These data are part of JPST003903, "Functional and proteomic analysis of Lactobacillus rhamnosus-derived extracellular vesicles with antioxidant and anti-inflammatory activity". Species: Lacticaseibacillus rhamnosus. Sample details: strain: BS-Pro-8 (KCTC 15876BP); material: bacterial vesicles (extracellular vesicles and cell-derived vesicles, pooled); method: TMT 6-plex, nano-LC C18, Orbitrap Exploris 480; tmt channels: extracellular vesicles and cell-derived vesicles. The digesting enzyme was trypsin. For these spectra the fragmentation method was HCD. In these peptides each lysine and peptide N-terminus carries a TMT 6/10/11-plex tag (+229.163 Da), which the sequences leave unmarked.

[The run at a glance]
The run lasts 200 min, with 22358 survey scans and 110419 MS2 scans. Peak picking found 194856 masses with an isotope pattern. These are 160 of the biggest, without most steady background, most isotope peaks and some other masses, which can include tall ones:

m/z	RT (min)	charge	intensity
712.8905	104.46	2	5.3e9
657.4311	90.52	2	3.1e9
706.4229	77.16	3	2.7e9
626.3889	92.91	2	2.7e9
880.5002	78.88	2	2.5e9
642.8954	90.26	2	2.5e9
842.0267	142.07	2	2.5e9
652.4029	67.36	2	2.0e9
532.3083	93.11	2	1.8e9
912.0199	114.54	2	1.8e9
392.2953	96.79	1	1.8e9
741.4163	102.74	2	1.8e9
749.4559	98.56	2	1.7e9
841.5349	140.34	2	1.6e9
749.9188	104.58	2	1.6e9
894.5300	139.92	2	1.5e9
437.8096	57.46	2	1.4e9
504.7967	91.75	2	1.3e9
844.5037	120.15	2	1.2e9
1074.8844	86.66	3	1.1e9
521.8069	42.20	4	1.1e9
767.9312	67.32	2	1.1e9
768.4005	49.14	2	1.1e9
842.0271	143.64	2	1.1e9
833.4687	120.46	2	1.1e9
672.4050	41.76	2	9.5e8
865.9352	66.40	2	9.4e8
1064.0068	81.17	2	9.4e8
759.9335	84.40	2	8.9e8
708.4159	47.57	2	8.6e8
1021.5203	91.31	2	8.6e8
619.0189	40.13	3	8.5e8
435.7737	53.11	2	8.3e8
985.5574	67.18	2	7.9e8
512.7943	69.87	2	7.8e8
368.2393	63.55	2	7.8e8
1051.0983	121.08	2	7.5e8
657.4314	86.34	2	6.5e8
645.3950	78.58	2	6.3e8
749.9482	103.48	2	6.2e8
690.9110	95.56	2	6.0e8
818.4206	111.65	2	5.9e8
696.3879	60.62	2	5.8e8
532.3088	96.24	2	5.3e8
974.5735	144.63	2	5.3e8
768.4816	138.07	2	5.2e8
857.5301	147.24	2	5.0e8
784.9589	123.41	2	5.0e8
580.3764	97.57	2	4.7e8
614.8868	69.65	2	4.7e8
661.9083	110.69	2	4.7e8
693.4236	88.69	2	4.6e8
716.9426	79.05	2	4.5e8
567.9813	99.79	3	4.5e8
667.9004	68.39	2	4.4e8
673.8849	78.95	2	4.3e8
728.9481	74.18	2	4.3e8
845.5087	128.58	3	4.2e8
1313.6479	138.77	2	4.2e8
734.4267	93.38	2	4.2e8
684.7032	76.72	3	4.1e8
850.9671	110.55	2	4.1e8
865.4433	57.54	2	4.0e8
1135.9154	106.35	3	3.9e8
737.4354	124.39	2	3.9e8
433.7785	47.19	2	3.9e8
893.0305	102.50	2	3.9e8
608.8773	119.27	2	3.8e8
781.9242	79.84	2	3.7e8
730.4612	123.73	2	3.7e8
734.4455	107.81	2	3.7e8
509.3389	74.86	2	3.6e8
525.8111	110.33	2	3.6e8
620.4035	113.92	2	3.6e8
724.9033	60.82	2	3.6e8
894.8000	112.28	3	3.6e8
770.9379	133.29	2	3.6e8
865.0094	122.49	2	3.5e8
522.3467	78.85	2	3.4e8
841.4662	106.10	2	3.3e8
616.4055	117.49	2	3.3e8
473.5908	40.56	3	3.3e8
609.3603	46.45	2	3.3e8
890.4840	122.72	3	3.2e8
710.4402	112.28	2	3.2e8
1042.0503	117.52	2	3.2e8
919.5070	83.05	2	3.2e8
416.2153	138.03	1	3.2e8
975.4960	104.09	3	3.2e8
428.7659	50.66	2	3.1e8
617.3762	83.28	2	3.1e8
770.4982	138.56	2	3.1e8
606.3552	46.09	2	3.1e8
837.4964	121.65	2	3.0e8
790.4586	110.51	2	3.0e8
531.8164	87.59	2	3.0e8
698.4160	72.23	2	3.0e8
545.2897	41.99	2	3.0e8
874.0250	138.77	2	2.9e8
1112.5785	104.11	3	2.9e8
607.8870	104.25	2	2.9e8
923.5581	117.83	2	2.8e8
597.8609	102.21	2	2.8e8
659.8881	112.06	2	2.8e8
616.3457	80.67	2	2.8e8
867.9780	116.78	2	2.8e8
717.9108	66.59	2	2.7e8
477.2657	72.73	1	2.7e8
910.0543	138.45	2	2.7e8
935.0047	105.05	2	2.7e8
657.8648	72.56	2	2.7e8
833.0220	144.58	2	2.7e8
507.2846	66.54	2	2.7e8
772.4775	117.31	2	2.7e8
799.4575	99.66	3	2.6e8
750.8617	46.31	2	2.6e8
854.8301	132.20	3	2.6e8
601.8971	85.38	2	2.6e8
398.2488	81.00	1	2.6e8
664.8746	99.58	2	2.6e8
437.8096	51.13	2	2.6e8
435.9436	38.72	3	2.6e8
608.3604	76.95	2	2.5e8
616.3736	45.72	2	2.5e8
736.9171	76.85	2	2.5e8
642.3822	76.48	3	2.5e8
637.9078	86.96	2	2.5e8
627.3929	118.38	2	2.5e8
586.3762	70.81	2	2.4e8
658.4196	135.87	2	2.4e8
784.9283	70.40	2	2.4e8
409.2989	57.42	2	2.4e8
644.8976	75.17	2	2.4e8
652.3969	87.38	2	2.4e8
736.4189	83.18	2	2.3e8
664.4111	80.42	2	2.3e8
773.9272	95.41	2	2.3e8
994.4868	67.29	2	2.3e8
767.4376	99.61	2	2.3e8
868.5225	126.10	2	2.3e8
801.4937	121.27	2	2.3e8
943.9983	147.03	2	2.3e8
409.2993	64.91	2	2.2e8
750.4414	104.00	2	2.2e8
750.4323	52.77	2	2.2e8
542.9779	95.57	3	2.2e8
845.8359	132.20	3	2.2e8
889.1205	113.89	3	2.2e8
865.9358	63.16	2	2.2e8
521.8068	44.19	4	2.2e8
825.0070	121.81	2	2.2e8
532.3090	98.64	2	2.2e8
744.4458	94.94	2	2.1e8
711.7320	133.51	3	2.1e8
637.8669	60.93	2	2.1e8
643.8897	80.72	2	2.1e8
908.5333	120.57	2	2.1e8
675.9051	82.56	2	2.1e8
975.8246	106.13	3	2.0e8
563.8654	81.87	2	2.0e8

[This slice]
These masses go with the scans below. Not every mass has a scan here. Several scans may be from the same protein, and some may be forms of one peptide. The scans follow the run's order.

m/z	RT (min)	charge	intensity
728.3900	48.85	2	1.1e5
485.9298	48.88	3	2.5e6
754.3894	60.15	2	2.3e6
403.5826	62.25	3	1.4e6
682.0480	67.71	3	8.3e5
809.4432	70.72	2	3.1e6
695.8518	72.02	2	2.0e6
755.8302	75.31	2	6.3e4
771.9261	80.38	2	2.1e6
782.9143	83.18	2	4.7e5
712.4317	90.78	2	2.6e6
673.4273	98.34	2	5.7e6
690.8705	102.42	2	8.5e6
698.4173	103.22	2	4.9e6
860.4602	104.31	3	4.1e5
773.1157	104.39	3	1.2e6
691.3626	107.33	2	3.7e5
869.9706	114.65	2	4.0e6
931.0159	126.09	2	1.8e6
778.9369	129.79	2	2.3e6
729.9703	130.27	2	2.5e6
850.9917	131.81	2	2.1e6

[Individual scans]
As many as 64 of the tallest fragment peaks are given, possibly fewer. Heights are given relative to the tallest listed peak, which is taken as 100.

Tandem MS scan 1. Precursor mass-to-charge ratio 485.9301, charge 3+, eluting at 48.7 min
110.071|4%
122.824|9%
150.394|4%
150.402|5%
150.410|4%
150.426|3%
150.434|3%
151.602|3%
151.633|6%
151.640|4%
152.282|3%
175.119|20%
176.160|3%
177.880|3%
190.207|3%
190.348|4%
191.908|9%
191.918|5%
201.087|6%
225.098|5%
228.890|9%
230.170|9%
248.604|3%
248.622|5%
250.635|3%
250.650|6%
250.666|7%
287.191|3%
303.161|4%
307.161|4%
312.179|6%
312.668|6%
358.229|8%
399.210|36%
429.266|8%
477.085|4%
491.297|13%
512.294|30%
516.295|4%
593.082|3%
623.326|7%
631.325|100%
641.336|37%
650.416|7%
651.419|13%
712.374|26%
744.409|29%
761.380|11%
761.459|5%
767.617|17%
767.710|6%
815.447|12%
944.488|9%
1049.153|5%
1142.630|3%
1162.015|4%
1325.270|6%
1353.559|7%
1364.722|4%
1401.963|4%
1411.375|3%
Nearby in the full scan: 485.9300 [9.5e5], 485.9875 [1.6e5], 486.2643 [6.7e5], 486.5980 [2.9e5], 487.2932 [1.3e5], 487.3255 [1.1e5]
Fragment matches: 175.119 -> y1 +R; 312.179 -> y2 +H; 399.210 -> y3 +S; 512.294 -> y4 +I; 641.336 -> y5 +E; 712.374 -> y6 +A; 358.229 -> b1 +Q; 429.266 -> b2 +A; 516.295 -> b3 +S; 631.325 -> b4 +D; 744.409 -> b5 +L; 815.447 -> b6 +A; 944.488 -> b7 +E; 623.326 -> y5-H2O; 201.087 -> int AE; 225.098 -> int SH; 110.071 -> H immonium; 230.170 -> whole tag
Call: QASDLAEISHR
Chance of being right: 0.99
Protein: L-lactate dehydrogenase (ldh, A0A508YY12)

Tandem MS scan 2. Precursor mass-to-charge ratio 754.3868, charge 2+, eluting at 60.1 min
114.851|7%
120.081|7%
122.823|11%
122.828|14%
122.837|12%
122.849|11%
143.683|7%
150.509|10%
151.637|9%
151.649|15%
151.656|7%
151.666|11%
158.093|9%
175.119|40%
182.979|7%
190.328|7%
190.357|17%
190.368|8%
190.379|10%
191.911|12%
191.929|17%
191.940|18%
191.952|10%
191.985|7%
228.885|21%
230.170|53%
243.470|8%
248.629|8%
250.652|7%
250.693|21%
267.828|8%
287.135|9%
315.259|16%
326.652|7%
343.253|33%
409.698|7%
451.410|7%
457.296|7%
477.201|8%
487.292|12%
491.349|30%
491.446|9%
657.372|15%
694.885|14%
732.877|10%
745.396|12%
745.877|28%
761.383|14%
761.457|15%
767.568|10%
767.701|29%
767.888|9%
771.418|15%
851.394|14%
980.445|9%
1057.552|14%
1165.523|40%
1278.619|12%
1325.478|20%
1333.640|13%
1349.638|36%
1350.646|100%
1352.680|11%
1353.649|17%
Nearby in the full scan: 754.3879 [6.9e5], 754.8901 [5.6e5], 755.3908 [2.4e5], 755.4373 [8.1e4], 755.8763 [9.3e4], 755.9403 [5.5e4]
Fragment matches: 175.119 -> y1 +R; 851.394 -> y7; 980.445 -> y8 +E; 1165.523 -> y10 +NA; 343.253 -> b1 +I; 457.296 -> b2 +N; 657.372 -> b4 +AE; 771.418 -> b5 +N; 1057.552 -> b8 +TGQ; 1333.640 -> b10 +FE; 158.093 -> y1-NH3; 287.135 -> y2-NH3; 315.259 -> a1; 745.396 -> prec-H2O^2; 745.877 -> prec-NH3^2; 120.081 -> F immonium; 230.170 -> whole tag
Call: INAENTGQFER
Chance of being right: 0.99
Protein: Fe-S cluster assembly protein SufB (sufB, A0AAP8LX09)

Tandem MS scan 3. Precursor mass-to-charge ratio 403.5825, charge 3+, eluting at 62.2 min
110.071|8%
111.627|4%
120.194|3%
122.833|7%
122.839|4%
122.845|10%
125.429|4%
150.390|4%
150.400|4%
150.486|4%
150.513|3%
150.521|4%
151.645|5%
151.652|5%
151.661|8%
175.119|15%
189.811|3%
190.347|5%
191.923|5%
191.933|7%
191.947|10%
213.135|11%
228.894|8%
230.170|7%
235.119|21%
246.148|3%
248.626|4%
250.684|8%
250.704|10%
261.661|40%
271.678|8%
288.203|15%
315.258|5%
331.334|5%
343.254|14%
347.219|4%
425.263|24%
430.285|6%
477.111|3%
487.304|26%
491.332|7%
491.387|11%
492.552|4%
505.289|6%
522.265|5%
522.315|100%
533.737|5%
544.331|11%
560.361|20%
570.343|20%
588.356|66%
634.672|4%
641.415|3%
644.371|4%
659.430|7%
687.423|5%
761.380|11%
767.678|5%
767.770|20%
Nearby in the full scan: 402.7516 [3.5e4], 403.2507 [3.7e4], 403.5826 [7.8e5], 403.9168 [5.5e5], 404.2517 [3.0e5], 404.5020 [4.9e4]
Fragment matches: 175.119 -> y1 +R; 288.203 -> y2 +L; 425.263 -> y3 +H; 213.135 -> y3^2; 522.315 -> y4 +P; 261.661 -> y4^2; 343.254 -> b1 +I; 430.285 -> b2 +S; 487.304 -> b3 +G; 588.356 -> b4 +T; 687.423 -> b5 +V; 505.289 -> y4-NH3; 570.343 -> b4-H2O; 315.258 -> a1; 560.361 -> a4; 659.430 -> a5; 235.119 -> int PH; 110.071 -> H immonium; 230.170 -> whole tag
Call: ISGTVPHLR
Chance of being right: 0.99
Protein: 3-phosphoglycerate dehydrogenase (BWR10_07100, A0AAC9LVU8)

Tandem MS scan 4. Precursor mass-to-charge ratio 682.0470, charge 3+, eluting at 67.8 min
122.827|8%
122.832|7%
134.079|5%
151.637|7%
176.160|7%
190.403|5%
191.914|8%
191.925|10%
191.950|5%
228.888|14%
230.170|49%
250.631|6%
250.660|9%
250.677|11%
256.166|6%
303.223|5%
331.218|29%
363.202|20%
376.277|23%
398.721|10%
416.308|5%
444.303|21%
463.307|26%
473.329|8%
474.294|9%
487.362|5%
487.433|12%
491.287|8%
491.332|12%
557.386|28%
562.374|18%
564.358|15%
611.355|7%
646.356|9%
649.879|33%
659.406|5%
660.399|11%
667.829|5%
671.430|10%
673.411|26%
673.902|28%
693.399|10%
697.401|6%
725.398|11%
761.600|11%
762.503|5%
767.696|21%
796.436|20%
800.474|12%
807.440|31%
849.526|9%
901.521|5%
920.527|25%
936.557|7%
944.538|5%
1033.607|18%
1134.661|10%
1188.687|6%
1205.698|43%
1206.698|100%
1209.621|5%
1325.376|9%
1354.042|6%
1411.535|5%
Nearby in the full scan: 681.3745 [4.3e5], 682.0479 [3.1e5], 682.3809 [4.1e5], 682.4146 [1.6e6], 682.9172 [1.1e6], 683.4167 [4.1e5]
Fragment matches: 376.277 -> y1 +K; 463.307 -> y2 +S; 562.374 -> y3 +V; 849.526 -> y6 +SSI; 936.557 -> y7 +S; 474.294 -> b2 +MI; 611.355 -> b3 +H; 725.398 -> b4 +N; 363.202 -> b4^2; 796.436 -> b5 +A; 398.721 -> b5^2; 697.401 -> a4; 230.170 -> whole tag
Call: MIHNAPNTSSSIVSK
Chance of being right: 0.99
Protein: Fe-S cluster assembly protein SufB (sufB, A0AAP8LX09)
Another precursor seems to contribute: TLINETSK (2+), giving 444.303 -> b2; 557.386 -> b3; 564.358 -> y3; 671.430 -> b4; 693.399 -> y4; 800.474 -> b5; 807.440 -> y5; 901.521 -> b6; 920.527 -> y6; 1033.607 -> y7

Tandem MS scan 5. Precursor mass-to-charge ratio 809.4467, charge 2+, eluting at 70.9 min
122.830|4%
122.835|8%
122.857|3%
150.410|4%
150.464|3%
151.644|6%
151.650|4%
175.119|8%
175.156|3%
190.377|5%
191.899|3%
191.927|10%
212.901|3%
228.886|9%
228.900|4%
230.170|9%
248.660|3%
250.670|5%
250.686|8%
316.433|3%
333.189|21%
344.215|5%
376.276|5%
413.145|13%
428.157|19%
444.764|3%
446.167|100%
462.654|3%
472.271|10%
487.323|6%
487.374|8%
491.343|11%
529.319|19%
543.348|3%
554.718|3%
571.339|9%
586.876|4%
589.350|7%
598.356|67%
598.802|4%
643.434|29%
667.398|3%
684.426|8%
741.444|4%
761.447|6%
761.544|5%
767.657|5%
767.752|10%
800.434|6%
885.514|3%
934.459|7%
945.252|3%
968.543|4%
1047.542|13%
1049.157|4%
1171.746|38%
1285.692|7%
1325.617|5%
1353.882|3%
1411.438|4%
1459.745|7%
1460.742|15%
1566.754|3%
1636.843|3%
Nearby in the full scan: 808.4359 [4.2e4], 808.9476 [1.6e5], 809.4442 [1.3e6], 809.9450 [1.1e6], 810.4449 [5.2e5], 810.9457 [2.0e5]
Fragment matches: 175.119 -> y1 +R; 333.189 -> y3 +SA; 934.459 -> y10; 1047.542 -> y11 +L; 344.215 -> b1 +N; 472.271 -> b2 +Q; 571.339 -> b3 +V; 684.426 -> b4 +L; 741.444 -> b5 +G; 1285.692 -> b11; 667.398 -> b4-NH3; 968.543 -> b8-H2O; 543.348 -> a3; 800.434 -> prec-H2O^2; 230.170 -> whole tag
Call: NQVLGSGTALDSAR
Chance of being right: 0.99
Protein: L-lactate dehydrogenase (ldh, A0A508YY12)

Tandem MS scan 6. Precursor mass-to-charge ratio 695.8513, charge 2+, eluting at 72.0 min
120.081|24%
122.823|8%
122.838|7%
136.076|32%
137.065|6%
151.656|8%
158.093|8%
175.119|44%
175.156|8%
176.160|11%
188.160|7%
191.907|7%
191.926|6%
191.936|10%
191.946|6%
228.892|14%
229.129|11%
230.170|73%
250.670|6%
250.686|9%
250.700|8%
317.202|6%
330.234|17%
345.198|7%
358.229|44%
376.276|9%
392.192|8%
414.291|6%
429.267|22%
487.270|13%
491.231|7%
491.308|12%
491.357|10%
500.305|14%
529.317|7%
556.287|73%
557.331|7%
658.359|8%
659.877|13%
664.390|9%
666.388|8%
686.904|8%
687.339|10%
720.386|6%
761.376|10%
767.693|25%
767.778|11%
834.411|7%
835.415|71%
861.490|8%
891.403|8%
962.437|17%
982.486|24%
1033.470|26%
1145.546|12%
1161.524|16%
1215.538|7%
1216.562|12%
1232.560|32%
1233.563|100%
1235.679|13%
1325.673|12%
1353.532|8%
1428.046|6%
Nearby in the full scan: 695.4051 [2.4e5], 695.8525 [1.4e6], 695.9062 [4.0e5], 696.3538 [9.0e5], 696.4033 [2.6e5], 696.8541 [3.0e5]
Fragment matches: 175.119 -> y1 +R; 556.287 -> y4 +FYA; 891.403 -> y7 +GYD; 962.437 -> y8 +A; 1033.470 -> y9 +A; 358.229 -> b1 +Q; 429.267 -> b2 +A; 500.305 -> b3 +A; 557.331 -> b4 +G; 720.386 -> b5 +Y; 835.415 -> b6 +D; 982.486 -> b7 +F; 1145.546 -> b8 +Y; 158.093 -> y1-NH3; 229.129 -> y2-NH3; 392.192 -> y3-NH3; 330.234 -> a1; 687.339 -> prec-NH3^2; 120.081 -> F immonium; 136.076 -> Y immonium; 230.170 -> whole tag
Call: QAAGYDFYAR
Chance of being right: 0.99
Protein: dUTP diphosphatase (BWR10_11205, A0A171J6N2)

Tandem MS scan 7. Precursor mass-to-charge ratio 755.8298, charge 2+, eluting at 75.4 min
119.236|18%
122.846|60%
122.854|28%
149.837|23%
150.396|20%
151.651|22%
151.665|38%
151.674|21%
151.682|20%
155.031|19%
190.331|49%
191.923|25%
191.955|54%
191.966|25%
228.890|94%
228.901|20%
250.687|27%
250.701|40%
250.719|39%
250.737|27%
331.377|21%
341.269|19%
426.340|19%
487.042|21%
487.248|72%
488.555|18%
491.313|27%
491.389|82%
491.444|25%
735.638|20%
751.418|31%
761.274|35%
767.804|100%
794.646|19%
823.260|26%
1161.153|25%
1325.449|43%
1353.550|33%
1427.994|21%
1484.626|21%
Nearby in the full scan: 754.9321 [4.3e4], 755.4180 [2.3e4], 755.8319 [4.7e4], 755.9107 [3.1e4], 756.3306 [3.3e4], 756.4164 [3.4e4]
Fragment matches: none made
Call: not identified

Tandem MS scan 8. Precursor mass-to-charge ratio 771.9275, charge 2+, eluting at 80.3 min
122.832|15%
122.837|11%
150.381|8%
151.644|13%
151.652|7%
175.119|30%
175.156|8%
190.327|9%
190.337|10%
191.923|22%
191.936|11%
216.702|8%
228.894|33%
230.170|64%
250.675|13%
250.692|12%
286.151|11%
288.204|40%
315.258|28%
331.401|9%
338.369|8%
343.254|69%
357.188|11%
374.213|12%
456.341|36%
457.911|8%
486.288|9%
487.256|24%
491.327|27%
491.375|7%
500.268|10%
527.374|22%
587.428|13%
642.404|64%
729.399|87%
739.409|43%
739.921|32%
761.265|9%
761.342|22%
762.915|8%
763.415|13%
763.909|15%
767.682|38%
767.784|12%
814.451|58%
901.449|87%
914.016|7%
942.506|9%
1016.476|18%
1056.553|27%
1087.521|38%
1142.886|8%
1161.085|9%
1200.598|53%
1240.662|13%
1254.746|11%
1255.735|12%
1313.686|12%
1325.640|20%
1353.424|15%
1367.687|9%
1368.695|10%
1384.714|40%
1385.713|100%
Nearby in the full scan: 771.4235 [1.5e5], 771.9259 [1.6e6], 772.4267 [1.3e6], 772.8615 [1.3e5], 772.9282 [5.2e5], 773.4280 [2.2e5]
Fragment matches: 175.119 -> y1 +R; 374.213 -> y3 +AQ; 729.399 -> y7; 901.449 -> y9 +GD; 1016.476 -> y10 +D; 1087.521 -> y11 +A; 1200.598 -> y12 +L; 343.254 -> b1 +L; 456.341 -> b2 +L; 527.374 -> b3 +A; 642.404 -> b4 +D; 814.451 -> b6 +GD; 942.506 -> b7 +Q; 1056.553 -> b9 +GG; 1240.662 -> b11 +LA; 286.151 -> y2-NH3; 357.188 -> y3-NH3; 315.258 -> a1; 762.915 -> prec-H2O^2; 763.415 -> prec-NH3^2; 230.170 -> whole tag
Call: LLADGDQGGLAQR
Chance of being right: 0.99
Protein: dUTP diphosphatase (BWR10_11205, A0A171J6N2)

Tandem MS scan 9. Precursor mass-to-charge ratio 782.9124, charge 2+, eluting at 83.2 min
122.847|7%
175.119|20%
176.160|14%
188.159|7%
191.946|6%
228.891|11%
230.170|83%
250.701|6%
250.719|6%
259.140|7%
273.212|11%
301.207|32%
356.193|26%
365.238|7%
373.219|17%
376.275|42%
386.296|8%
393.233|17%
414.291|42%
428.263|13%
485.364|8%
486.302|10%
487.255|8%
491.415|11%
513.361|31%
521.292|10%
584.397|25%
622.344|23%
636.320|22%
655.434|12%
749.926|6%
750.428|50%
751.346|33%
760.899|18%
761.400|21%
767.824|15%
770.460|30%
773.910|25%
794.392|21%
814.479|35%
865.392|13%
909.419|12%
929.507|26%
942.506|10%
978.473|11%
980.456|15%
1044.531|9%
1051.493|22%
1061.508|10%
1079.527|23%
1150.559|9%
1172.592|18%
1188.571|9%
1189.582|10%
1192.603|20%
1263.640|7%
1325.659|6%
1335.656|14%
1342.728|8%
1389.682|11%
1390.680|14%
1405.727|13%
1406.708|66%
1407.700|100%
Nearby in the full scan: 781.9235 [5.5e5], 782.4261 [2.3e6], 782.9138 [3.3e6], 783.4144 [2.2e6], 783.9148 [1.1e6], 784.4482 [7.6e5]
Fragment matches: 175.119 -> y1 +R; 373.219 -> y3 +PT; 486.302 -> y4 +L; 814.479 -> y7 +NLT; 929.507 -> y8 +D; 1044.531 -> y9 +D; 1172.592 -> y10 +Q; 393.233 -> b1 +Y; 521.292 -> b2 +Q; 636.320 -> b3 +D; 751.346 -> b4 +D; 865.392 -> b5 +N; 978.473 -> b6 +L; 1079.527 -> b7 +T; 1192.603 -> b8 +L; 259.140 -> y2-NH3; 356.193 -> y3-NH3; 1061.508 -> b7-H2O; 365.238 -> a1; 773.910 -> prec-H2O^2; 230.170 -> whole tag
Call: YQDDNLTLPTR
Chance of being right: 0.99
Protein: dUTP diphosphatase (BWR10_11205, A0A171J6N2)

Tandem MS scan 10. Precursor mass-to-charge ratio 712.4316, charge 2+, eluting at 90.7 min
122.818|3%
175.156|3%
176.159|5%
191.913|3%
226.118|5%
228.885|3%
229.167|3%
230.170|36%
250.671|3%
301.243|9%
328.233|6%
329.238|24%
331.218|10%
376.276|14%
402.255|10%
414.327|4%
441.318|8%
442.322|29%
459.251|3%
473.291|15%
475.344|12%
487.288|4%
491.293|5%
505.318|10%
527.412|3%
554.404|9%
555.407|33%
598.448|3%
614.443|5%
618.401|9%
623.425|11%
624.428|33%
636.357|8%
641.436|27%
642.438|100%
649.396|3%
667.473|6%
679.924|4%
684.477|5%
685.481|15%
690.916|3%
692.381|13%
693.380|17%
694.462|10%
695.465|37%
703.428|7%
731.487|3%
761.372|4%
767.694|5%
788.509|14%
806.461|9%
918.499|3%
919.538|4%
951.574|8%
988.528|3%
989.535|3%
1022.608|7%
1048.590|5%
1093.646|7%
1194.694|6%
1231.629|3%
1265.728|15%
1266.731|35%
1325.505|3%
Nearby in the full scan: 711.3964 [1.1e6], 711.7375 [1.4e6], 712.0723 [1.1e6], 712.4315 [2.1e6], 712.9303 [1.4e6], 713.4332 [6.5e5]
Fragment matches: 376.276 -> y1 +K; 505.318 -> y2 +E; 618.401 -> y3 +I; 731.487 -> y4 +I; 788.509 -> y5 +G; 951.574 -> y6 +Y; 1022.608 -> y7 +A; 1093.646 -> y8 +A; 331.218 -> b1 +T; 402.255 -> b2 +A; 473.291 -> b3 +A; 636.357 -> b4 +Y; 693.380 -> b5 +G; 806.461 -> b6 +I; 919.538 -> b7 +I; 1048.590 -> b8 +E; 703.428 -> prec-H2O^2; 230.170 -> whole tag
Call: TAAYGIIEK
Chance of being right: 0.99
Protein: L-lactate dehydrogenase (ldh, A0A508YY12)

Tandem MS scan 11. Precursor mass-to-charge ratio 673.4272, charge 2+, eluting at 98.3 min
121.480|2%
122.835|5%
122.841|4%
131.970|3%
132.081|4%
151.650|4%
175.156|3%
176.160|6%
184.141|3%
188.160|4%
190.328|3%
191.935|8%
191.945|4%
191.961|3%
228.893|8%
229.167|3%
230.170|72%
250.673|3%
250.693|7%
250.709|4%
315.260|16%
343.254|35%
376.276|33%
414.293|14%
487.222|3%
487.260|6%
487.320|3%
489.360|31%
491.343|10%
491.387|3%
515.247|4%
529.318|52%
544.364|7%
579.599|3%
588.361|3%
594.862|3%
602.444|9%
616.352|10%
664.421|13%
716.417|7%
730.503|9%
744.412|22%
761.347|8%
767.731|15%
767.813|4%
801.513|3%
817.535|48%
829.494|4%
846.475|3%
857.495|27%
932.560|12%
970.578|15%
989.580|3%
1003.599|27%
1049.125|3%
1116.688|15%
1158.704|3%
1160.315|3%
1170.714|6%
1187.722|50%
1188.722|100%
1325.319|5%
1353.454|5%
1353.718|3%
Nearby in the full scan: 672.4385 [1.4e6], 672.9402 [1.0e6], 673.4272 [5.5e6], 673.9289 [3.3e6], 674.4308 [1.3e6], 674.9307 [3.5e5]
Fragment matches: 376.276 -> y1 +K; 489.360 -> y2 +L; 602.444 -> y3 +I; 730.503 -> y5 +GA; 817.535 -> y6 +S; 932.560 -> y7 +D; 1003.599 -> y8 +A; 343.254 -> b1 +L; 414.293 -> b2 +A; 529.318 -> b3 +D; 616.352 -> b4 +S; 744.412 -> b6 +GA; 857.495 -> b7 +I; 970.578 -> b8 +L; 315.260 -> a1; 716.417 -> a6; 829.494 -> a7; 664.421 -> prec-H2O^2; 230.170 -> whole tag
Call: LADSGAILK
Chance of being right: 0.99
Protein: L-lactate dehydrogenase (ldh, A0A508YY12)

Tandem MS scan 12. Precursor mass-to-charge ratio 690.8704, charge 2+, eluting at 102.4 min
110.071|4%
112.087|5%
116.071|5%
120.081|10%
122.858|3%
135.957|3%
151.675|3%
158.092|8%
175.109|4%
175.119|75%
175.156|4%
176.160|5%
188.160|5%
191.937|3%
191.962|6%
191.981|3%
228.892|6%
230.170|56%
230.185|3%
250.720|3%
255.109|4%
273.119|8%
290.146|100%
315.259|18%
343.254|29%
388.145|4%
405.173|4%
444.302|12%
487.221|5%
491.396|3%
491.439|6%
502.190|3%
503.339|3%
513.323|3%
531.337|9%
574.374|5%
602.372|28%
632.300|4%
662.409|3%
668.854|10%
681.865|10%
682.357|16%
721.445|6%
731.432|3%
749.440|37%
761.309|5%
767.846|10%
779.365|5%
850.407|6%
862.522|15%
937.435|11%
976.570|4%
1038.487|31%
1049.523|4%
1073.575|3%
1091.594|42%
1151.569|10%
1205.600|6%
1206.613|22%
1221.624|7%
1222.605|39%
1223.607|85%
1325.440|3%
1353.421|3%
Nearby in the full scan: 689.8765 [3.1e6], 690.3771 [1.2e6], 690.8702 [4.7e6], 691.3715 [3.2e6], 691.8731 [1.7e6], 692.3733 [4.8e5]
Fragment matches: 175.119 -> y1 +R; 290.146 -> y2 +D; 405.173 -> y3 +D; 632.300 -> y5 +LN; 779.365 -> y6 +F; 850.407 -> y7 +A; 937.435 -> y8 +S; 1038.487 -> y9 +T; 343.254 -> b1 +L; 444.302 -> b2 +T; 531.337 -> b3 +S; 602.372 -> b4 +A; 749.440 -> b5 +F; 862.522 -> b6 +L; 976.570 -> b7 +N; 1091.594 -> b8 +D; 1206.613 -> b9 +D; 158.092 -> y1-NH3; 273.119 -> y2-NH3; 388.145 -> y3-NH3; 502.190 -> y4-NH3; 513.323 -> b3-H2O; 731.432 -> b5-H2O; 1073.575 -> b8-H2O; 315.259 -> a1; 503.339 -> a3; 574.374 -> a4; 721.445 -> a5; 681.865 -> prec-H2O^2; 682.357 -> prec-NH3^2; 112.087 -> R-NH3 immonium; 120.081 -> F immonium; 230.170 -> whole tag
Call: LTSAFLNDDR
Chance of being right: 0.99
Protein: L-lactate dehydrogenase (ldh, A0A508YY12)

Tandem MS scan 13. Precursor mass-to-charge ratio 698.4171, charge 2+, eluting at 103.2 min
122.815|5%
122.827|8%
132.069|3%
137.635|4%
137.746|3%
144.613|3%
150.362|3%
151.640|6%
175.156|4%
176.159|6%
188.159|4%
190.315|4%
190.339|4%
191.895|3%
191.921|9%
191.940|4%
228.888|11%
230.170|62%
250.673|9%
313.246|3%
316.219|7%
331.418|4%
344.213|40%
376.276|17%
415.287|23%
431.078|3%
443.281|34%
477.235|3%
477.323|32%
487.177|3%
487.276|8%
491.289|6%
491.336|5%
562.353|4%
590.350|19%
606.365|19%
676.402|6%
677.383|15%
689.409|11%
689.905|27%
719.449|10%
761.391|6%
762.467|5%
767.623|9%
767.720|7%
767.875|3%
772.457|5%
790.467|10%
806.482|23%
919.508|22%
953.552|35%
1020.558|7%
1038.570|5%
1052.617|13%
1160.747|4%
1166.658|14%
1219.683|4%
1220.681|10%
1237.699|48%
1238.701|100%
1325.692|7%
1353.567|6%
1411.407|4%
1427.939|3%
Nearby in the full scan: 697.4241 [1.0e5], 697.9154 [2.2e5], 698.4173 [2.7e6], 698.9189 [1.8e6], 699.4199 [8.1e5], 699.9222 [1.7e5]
Fragment matches: 376.276 -> y1 +K; 477.323 -> y2 +T; 606.365 -> y3 +E; 719.449 -> y4 +L; 806.482 -> y5 +S; 953.552 -> y6 +F; 1052.617 -> y7 +V; 344.213 -> b1 +N; 443.281 -> b2 +V; 590.350 -> b3 +F; 677.383 -> b4 +S; 790.467 -> b5 +L; 919.508 -> b6 +E; 1020.558 -> b7 +T; 772.457 -> b5-H2O; 316.219 -> a1; 415.287 -> a2; 562.353 -> a3; 762.467 -> a5; 689.409 -> prec-H2O^2; 689.905 -> prec-NH3^2; 477.235 -> int FSLE; 230.170 -> whole tag
Call: NVFSLETK
Chance of being right: 0.99
Protein: Fe-S cluster assembly protein SufB (sufB, A0AAP8LX09)

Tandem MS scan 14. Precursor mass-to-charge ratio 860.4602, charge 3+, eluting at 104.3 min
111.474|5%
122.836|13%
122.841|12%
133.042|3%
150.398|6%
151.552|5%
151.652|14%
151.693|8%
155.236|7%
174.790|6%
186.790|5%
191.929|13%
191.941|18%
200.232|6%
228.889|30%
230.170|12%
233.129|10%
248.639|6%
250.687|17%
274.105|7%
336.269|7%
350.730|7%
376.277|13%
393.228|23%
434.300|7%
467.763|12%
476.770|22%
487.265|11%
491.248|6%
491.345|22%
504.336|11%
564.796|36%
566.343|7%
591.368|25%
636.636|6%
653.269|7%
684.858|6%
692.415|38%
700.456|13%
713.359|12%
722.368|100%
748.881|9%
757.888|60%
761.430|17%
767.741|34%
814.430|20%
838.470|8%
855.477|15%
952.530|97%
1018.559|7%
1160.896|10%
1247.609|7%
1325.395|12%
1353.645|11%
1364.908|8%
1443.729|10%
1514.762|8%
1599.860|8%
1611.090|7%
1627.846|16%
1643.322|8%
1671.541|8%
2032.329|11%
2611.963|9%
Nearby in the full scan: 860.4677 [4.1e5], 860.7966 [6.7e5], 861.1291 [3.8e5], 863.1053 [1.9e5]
Fragment matches: 376.277 -> y1 +K; 504.336 -> y2 +Q; 591.368 -> y3 +S; 692.415 -> y4 +T; 855.477 -> y5 +Y; 952.530 -> y6 +P; 476.770 -> y6^2; 393.228 -> b5^2; 564.796 -> b8^2 +VED; 1443.729 -> b11 +LSD; 722.368 -> b11^2; 1514.762 -> b12 +A; 757.888 -> b12^2; 1627.846 -> b13 +L; 814.430 -> b13^2; 467.763 -> y6-H2O^2; 713.359 -> b11-H2O^2; 748.881 -> b12-H2O^2; 1599.860 -> a13; 274.105 -> int SDA; 230.170 -> whole tag
Call: RVQGDVEDLSDALPYTSQK
Chance of being right: 0.99
Protein: L-lactate dehydrogenase (ldh, A0A508YY12)

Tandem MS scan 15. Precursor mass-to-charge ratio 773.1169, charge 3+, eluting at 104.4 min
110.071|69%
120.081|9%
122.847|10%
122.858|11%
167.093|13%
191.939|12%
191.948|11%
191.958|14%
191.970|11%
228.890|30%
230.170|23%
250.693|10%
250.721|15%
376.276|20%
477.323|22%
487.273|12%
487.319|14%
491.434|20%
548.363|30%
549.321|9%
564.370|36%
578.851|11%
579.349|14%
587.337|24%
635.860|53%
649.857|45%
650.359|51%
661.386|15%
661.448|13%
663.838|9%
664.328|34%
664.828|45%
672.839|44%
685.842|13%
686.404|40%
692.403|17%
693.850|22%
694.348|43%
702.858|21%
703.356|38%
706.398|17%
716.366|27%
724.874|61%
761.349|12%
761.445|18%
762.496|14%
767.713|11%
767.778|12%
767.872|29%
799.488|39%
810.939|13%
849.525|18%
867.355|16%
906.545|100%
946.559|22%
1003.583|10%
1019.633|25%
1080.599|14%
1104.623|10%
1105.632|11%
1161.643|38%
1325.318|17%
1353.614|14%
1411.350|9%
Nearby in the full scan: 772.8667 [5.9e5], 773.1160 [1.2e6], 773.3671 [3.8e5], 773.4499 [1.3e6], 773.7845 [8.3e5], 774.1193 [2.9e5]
Fragment matches: 376.276 -> y1 +K; 477.323 -> y2 +T; 548.363 -> y3 +A; 661.448 -> y4 +I; 762.496 -> y5 +T; 849.525 -> y6 +S; 906.545 -> y7 +G; 1019.633 -> y8 +I; 578.851 -> y9^2 +H; 587.337 -> b4; 686.404 -> b5 +V; 799.488 -> b6 +I; 946.559 -> b7 +F; 1003.583 -> b8 +G; 1104.623 -> b9 +T; 1161.643 -> b10 +G; 649.857 -> b11^2 +H; 706.398 -> b12^2 +I; 110.071 -> H immonium; 120.081 -> F immonium; 230.170 -> whole tag; 579.349 -> y9^2 iso1; 650.359 -> b11^2 iso1; 1105.632 -> b9 iso1
Call: GQTAVIFGTGHIGSTIATK
Chance of being right: 0.99
Protein: 3-phosphoglycerate dehydrogenase (BWR10_07100, A0AAC9LVU8)

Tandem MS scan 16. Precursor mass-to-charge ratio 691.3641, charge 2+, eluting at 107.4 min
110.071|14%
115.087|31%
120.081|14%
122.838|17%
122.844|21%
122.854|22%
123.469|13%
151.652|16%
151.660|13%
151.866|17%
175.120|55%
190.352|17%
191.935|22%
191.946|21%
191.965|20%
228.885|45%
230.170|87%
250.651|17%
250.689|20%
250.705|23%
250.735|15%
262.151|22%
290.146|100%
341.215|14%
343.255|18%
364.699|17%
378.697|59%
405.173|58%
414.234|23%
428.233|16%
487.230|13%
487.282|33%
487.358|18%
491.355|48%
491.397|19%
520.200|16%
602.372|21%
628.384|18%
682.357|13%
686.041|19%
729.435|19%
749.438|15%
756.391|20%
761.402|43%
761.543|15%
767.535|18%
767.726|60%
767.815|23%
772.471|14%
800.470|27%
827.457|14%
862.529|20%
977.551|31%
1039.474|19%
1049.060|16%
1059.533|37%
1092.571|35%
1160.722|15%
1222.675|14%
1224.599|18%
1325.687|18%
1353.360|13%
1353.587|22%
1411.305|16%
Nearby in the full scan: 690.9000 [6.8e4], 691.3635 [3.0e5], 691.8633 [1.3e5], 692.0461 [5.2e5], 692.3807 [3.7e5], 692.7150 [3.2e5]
Against scan 12, this peptide measures about 0.99 Da heavier. Shared peaks include that scan's b1, b4, b5, b6, y1, y2 and y3. Shifted by that mass: scan 12's b7 to 977.551, b8 to 1092.571, y9 to 1039.474.
Fragment matches: 175.120 -> y1 +R; 290.146 -> y2 +D; 405.173 -> y3 +D; 520.200 -> y4 +N[Deamidated]; 1039.474 -> y9; 343.255 -> b1 +L; 602.372 -> b4 +TSA; 749.438 -> b5 +F; 862.529 -> b6 +L; 977.551 -> b7 +N[Deamidated]; 1092.571 -> b8 +D; 682.357 -> prec-H2O^2; 120.081 -> F immonium; 230.170 -> whole tag
Call: LTSAFLN[Deamidated]DDR
Chance of being right: 0.99
Protein: L-lactate dehydrogenase (ldh, A0A508YY12)

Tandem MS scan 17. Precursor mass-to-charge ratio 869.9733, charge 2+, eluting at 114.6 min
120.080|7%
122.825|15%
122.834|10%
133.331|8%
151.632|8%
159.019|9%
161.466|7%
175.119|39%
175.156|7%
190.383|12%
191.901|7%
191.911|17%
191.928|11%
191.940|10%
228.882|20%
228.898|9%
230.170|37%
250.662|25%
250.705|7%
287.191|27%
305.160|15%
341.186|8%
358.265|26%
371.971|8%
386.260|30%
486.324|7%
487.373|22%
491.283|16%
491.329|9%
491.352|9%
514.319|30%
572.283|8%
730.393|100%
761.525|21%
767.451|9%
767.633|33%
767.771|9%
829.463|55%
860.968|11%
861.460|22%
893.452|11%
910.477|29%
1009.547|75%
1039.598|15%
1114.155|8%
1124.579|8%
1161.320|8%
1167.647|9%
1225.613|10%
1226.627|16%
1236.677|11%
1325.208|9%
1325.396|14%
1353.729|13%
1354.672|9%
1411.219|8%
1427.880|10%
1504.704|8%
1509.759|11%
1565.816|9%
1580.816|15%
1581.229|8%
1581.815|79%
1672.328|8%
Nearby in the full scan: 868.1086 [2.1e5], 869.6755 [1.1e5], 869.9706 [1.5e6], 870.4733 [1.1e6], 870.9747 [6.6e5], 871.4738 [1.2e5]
Fragment matches: 175.119 -> y1 +R; 572.283 -> y4 +SYF; 910.477 -> y7 +PIQ; 1009.547 -> y8 +V; 1124.579 -> y9 +D; 1225.613 -> y10 +T; 287.191 -> b1 +G; 386.260 -> b2 +V; 514.319 -> b3 +Q; 730.393 -> b5 +TD; 829.463 -> b6 +V; 1039.598 -> b8 +PI; 1167.647 -> b9 +Q; 305.160 -> y2-NH3; 893.452 -> y7-NH3; 1236.677 -> b10-H2O; 358.265 -> a2; 486.324 -> a3; 860.968 -> prec-H2O^2; 861.460 -> prec-NH3^2; 120.080 -> F immonium; 230.170 -> whole tag
Call: GVQTDVPIQSYFR
Chance of being right: 0.99
Protein: Fe-S cluster assembly protein SufB (sufB, A0AAP8LX09)

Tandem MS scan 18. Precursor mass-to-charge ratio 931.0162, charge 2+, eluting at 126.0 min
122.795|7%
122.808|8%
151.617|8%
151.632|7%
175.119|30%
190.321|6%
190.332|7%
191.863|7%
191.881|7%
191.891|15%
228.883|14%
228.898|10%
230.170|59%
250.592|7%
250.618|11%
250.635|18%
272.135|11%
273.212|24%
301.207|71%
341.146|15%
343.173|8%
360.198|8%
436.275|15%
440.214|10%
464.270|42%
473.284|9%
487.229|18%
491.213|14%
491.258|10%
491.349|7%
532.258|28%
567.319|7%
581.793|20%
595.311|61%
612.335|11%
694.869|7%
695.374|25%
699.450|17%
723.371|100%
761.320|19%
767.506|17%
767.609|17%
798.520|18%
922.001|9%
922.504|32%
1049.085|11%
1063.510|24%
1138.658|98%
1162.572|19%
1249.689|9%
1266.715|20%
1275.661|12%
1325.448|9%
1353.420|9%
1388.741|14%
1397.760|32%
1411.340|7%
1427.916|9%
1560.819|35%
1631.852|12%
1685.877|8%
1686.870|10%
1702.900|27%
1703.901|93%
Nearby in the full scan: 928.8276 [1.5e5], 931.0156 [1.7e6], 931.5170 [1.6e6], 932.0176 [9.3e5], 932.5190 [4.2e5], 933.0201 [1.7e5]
Fragment matches: 175.119 -> y1 +R; 360.198 -> y3 +AN; 473.284 -> y4 +L; 699.450 -> y6 +LI; 798.520 -> y7 +V; 1138.658 -> y10 +PNE; 1266.715 -> y11 +Q; 1397.760 -> y12 +M; 1560.819 -> y13 +Y; 301.207 -> b1 +A; 464.270 -> b2 +Y; 595.311 -> b3 +M; 723.371 -> b4 +Q; 1063.510 -> b7 +PNE; 1162.572 -> b8 +V; 1275.661 -> b9 +L; 1388.741 -> b10 +I; 272.135 -> y2-NH3; 343.173 -> y3-NH3; 1249.689 -> y11-NH3; 273.212 -> a1; 436.275 -> a2; 567.319 -> a3; 695.374 -> a4; 922.001 -> prec-H2O^2; 922.504 -> prec-NH3^2; 341.146 -> int PNE; 440.214 -> int PNEV; 230.170 -> whole tag
Call: AYMQPNEVLILANR
Chance of being right: 0.99
Protein: dUTP diphosphatase (BWR10_11205, A0A171J6N2)

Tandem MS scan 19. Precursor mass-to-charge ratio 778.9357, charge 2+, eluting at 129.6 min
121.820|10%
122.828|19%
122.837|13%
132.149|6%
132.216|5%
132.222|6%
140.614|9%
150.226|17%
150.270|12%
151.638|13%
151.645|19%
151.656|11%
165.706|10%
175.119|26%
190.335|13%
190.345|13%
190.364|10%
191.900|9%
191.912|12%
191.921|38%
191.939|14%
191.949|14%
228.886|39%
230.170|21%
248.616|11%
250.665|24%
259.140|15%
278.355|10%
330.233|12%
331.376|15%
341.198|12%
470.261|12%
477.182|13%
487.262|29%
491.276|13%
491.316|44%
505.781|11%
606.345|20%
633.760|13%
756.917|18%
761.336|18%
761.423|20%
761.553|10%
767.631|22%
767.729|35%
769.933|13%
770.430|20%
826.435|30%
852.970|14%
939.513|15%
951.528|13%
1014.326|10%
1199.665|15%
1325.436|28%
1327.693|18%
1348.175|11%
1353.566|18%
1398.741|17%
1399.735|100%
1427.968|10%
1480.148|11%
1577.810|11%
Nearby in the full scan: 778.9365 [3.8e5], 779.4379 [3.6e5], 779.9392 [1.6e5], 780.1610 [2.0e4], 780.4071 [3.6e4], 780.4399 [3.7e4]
Fragment matches: 175.119 -> y1 +R; 951.528 -> y9; 606.345 -> b4; 826.435 -> b6 +YG; 939.513 -> b7 +I; 259.140 -> y2-NH3; 330.233 -> a2; 769.933 -> prec-H2O^2; 770.430 -> prec-NH3^2; 230.170 -> whole tag
Call: GATFYGIAASLTR
Chance of being right: 0.80
Protein: L-lactate dehydrogenase (ldh, A0A508YY12), if the peptide is right

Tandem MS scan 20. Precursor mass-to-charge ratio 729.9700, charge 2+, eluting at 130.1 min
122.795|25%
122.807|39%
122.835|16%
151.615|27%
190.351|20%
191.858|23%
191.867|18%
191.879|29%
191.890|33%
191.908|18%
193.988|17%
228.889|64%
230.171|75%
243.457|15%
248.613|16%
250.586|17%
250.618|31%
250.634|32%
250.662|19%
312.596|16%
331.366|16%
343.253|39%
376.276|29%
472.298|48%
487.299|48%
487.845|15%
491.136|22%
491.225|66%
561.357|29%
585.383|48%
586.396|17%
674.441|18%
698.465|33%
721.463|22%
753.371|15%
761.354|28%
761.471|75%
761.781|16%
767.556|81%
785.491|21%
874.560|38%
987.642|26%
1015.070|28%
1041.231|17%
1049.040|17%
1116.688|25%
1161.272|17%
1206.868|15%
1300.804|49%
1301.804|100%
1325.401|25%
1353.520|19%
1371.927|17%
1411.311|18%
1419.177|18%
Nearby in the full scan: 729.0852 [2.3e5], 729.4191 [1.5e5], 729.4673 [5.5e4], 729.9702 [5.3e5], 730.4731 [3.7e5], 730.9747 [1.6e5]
Fragment matches: 376.276 -> y1 +K; 561.357 -> y3 +NA; 674.441 -> y4 +I; 761.471 -> y5 +S; 874.560 -> y6 +L; 987.642 -> y7 +L; 1116.688 -> y8 +E; 343.253 -> b1 +L; 472.298 -> b2 +E; 585.383 -> b3 +L; 698.465 -> b4 +L; 785.491 -> b5 +S; 721.463 -> prec-NH3^2; 230.171 -> whole tag
Call: LELLSINAK
Chance of being right: 0.99
Protein: L-lactate dehydrogenase (ldh, A0A508YY12)

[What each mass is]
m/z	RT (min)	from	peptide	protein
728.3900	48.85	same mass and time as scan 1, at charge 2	QASDLAEISHR	ldh
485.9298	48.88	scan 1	QASDLAEISHR	ldh
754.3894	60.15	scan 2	INAENTGQFER	sufB
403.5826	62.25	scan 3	ISGTVPHLR	3-phosphoglycerate dehydrogenase (A0AAC9LVU8)
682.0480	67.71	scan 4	MIHNAPNTSSSIVSK	sufB
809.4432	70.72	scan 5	NQVLGSGTALDSAR	ldh
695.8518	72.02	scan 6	QAAGYDFYAR	dUTP diphosphatase (A0A171J6N2)
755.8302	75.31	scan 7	unassigned	-
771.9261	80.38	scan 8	LLADGDQGGLAQR	dUTP diphosphatase (A0A171J6N2)
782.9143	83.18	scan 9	YQDDNLTLPTR	dUTP diphosphatase (A0A171J6N2)
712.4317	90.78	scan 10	TAAYGIIEK	ldh
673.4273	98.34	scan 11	LADSGAILK	ldh
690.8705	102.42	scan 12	LTSAFLNDDR	ldh
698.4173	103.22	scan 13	NVFSLETK	sufB
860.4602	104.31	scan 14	RVQGDVEDLSDALPYTSQK	ldh
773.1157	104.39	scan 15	GQTAVIFGTGHIGSTIATK	3-phosphoglycerate dehydrogenase (A0AAC9LVU8)
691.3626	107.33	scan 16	LTSAFLN[Deamidated]DDR	ldh
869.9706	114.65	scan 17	GVQTDVPIQSYFR	sufB
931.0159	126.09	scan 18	AYMQPNEVLILANR	dUTP diphosphatase (A0A171J6N2)
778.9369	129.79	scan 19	GATFYGIAASLTR (uncertain)	ldh, if the peptide is right
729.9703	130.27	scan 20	LELLSINAK	ldh
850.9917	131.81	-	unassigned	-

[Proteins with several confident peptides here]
- Scans 1, 5, 10, 11, 12, 14, 16 and 20: 7 peptides of L-lactate dehydrogenase (ldh, A0A508YY12). These scans cover residues 41-59, 90-98, 139-152, 203-213, 216-224, 239-248 and 295-303 of its 312 residues. Scan 19 may belong here too.
- Scans 2, 4, 13 and 17: 4 peptides of Fe-S cluster assembly protein SufB (sufB, A0AAP8LX09). These scans cover residues 204-227, 280-287 and 344-358 of its 478 residues.
- Scans 3 and 15: 2 peptides of 3-phosphoglycerate dehydrogenase (BWR10_07100, A0AAC9LVU8). These scans cover residues 132-150 and 272-280 of its 311 residues.
- Scans 6, 8, 9 and 18: 4 peptides of dUTP diphosphatase (BWR10_11205, A0A171J6N2). These scans cover residues 12-22, 26-35, 84-97 and 158-170 of its 179 residues.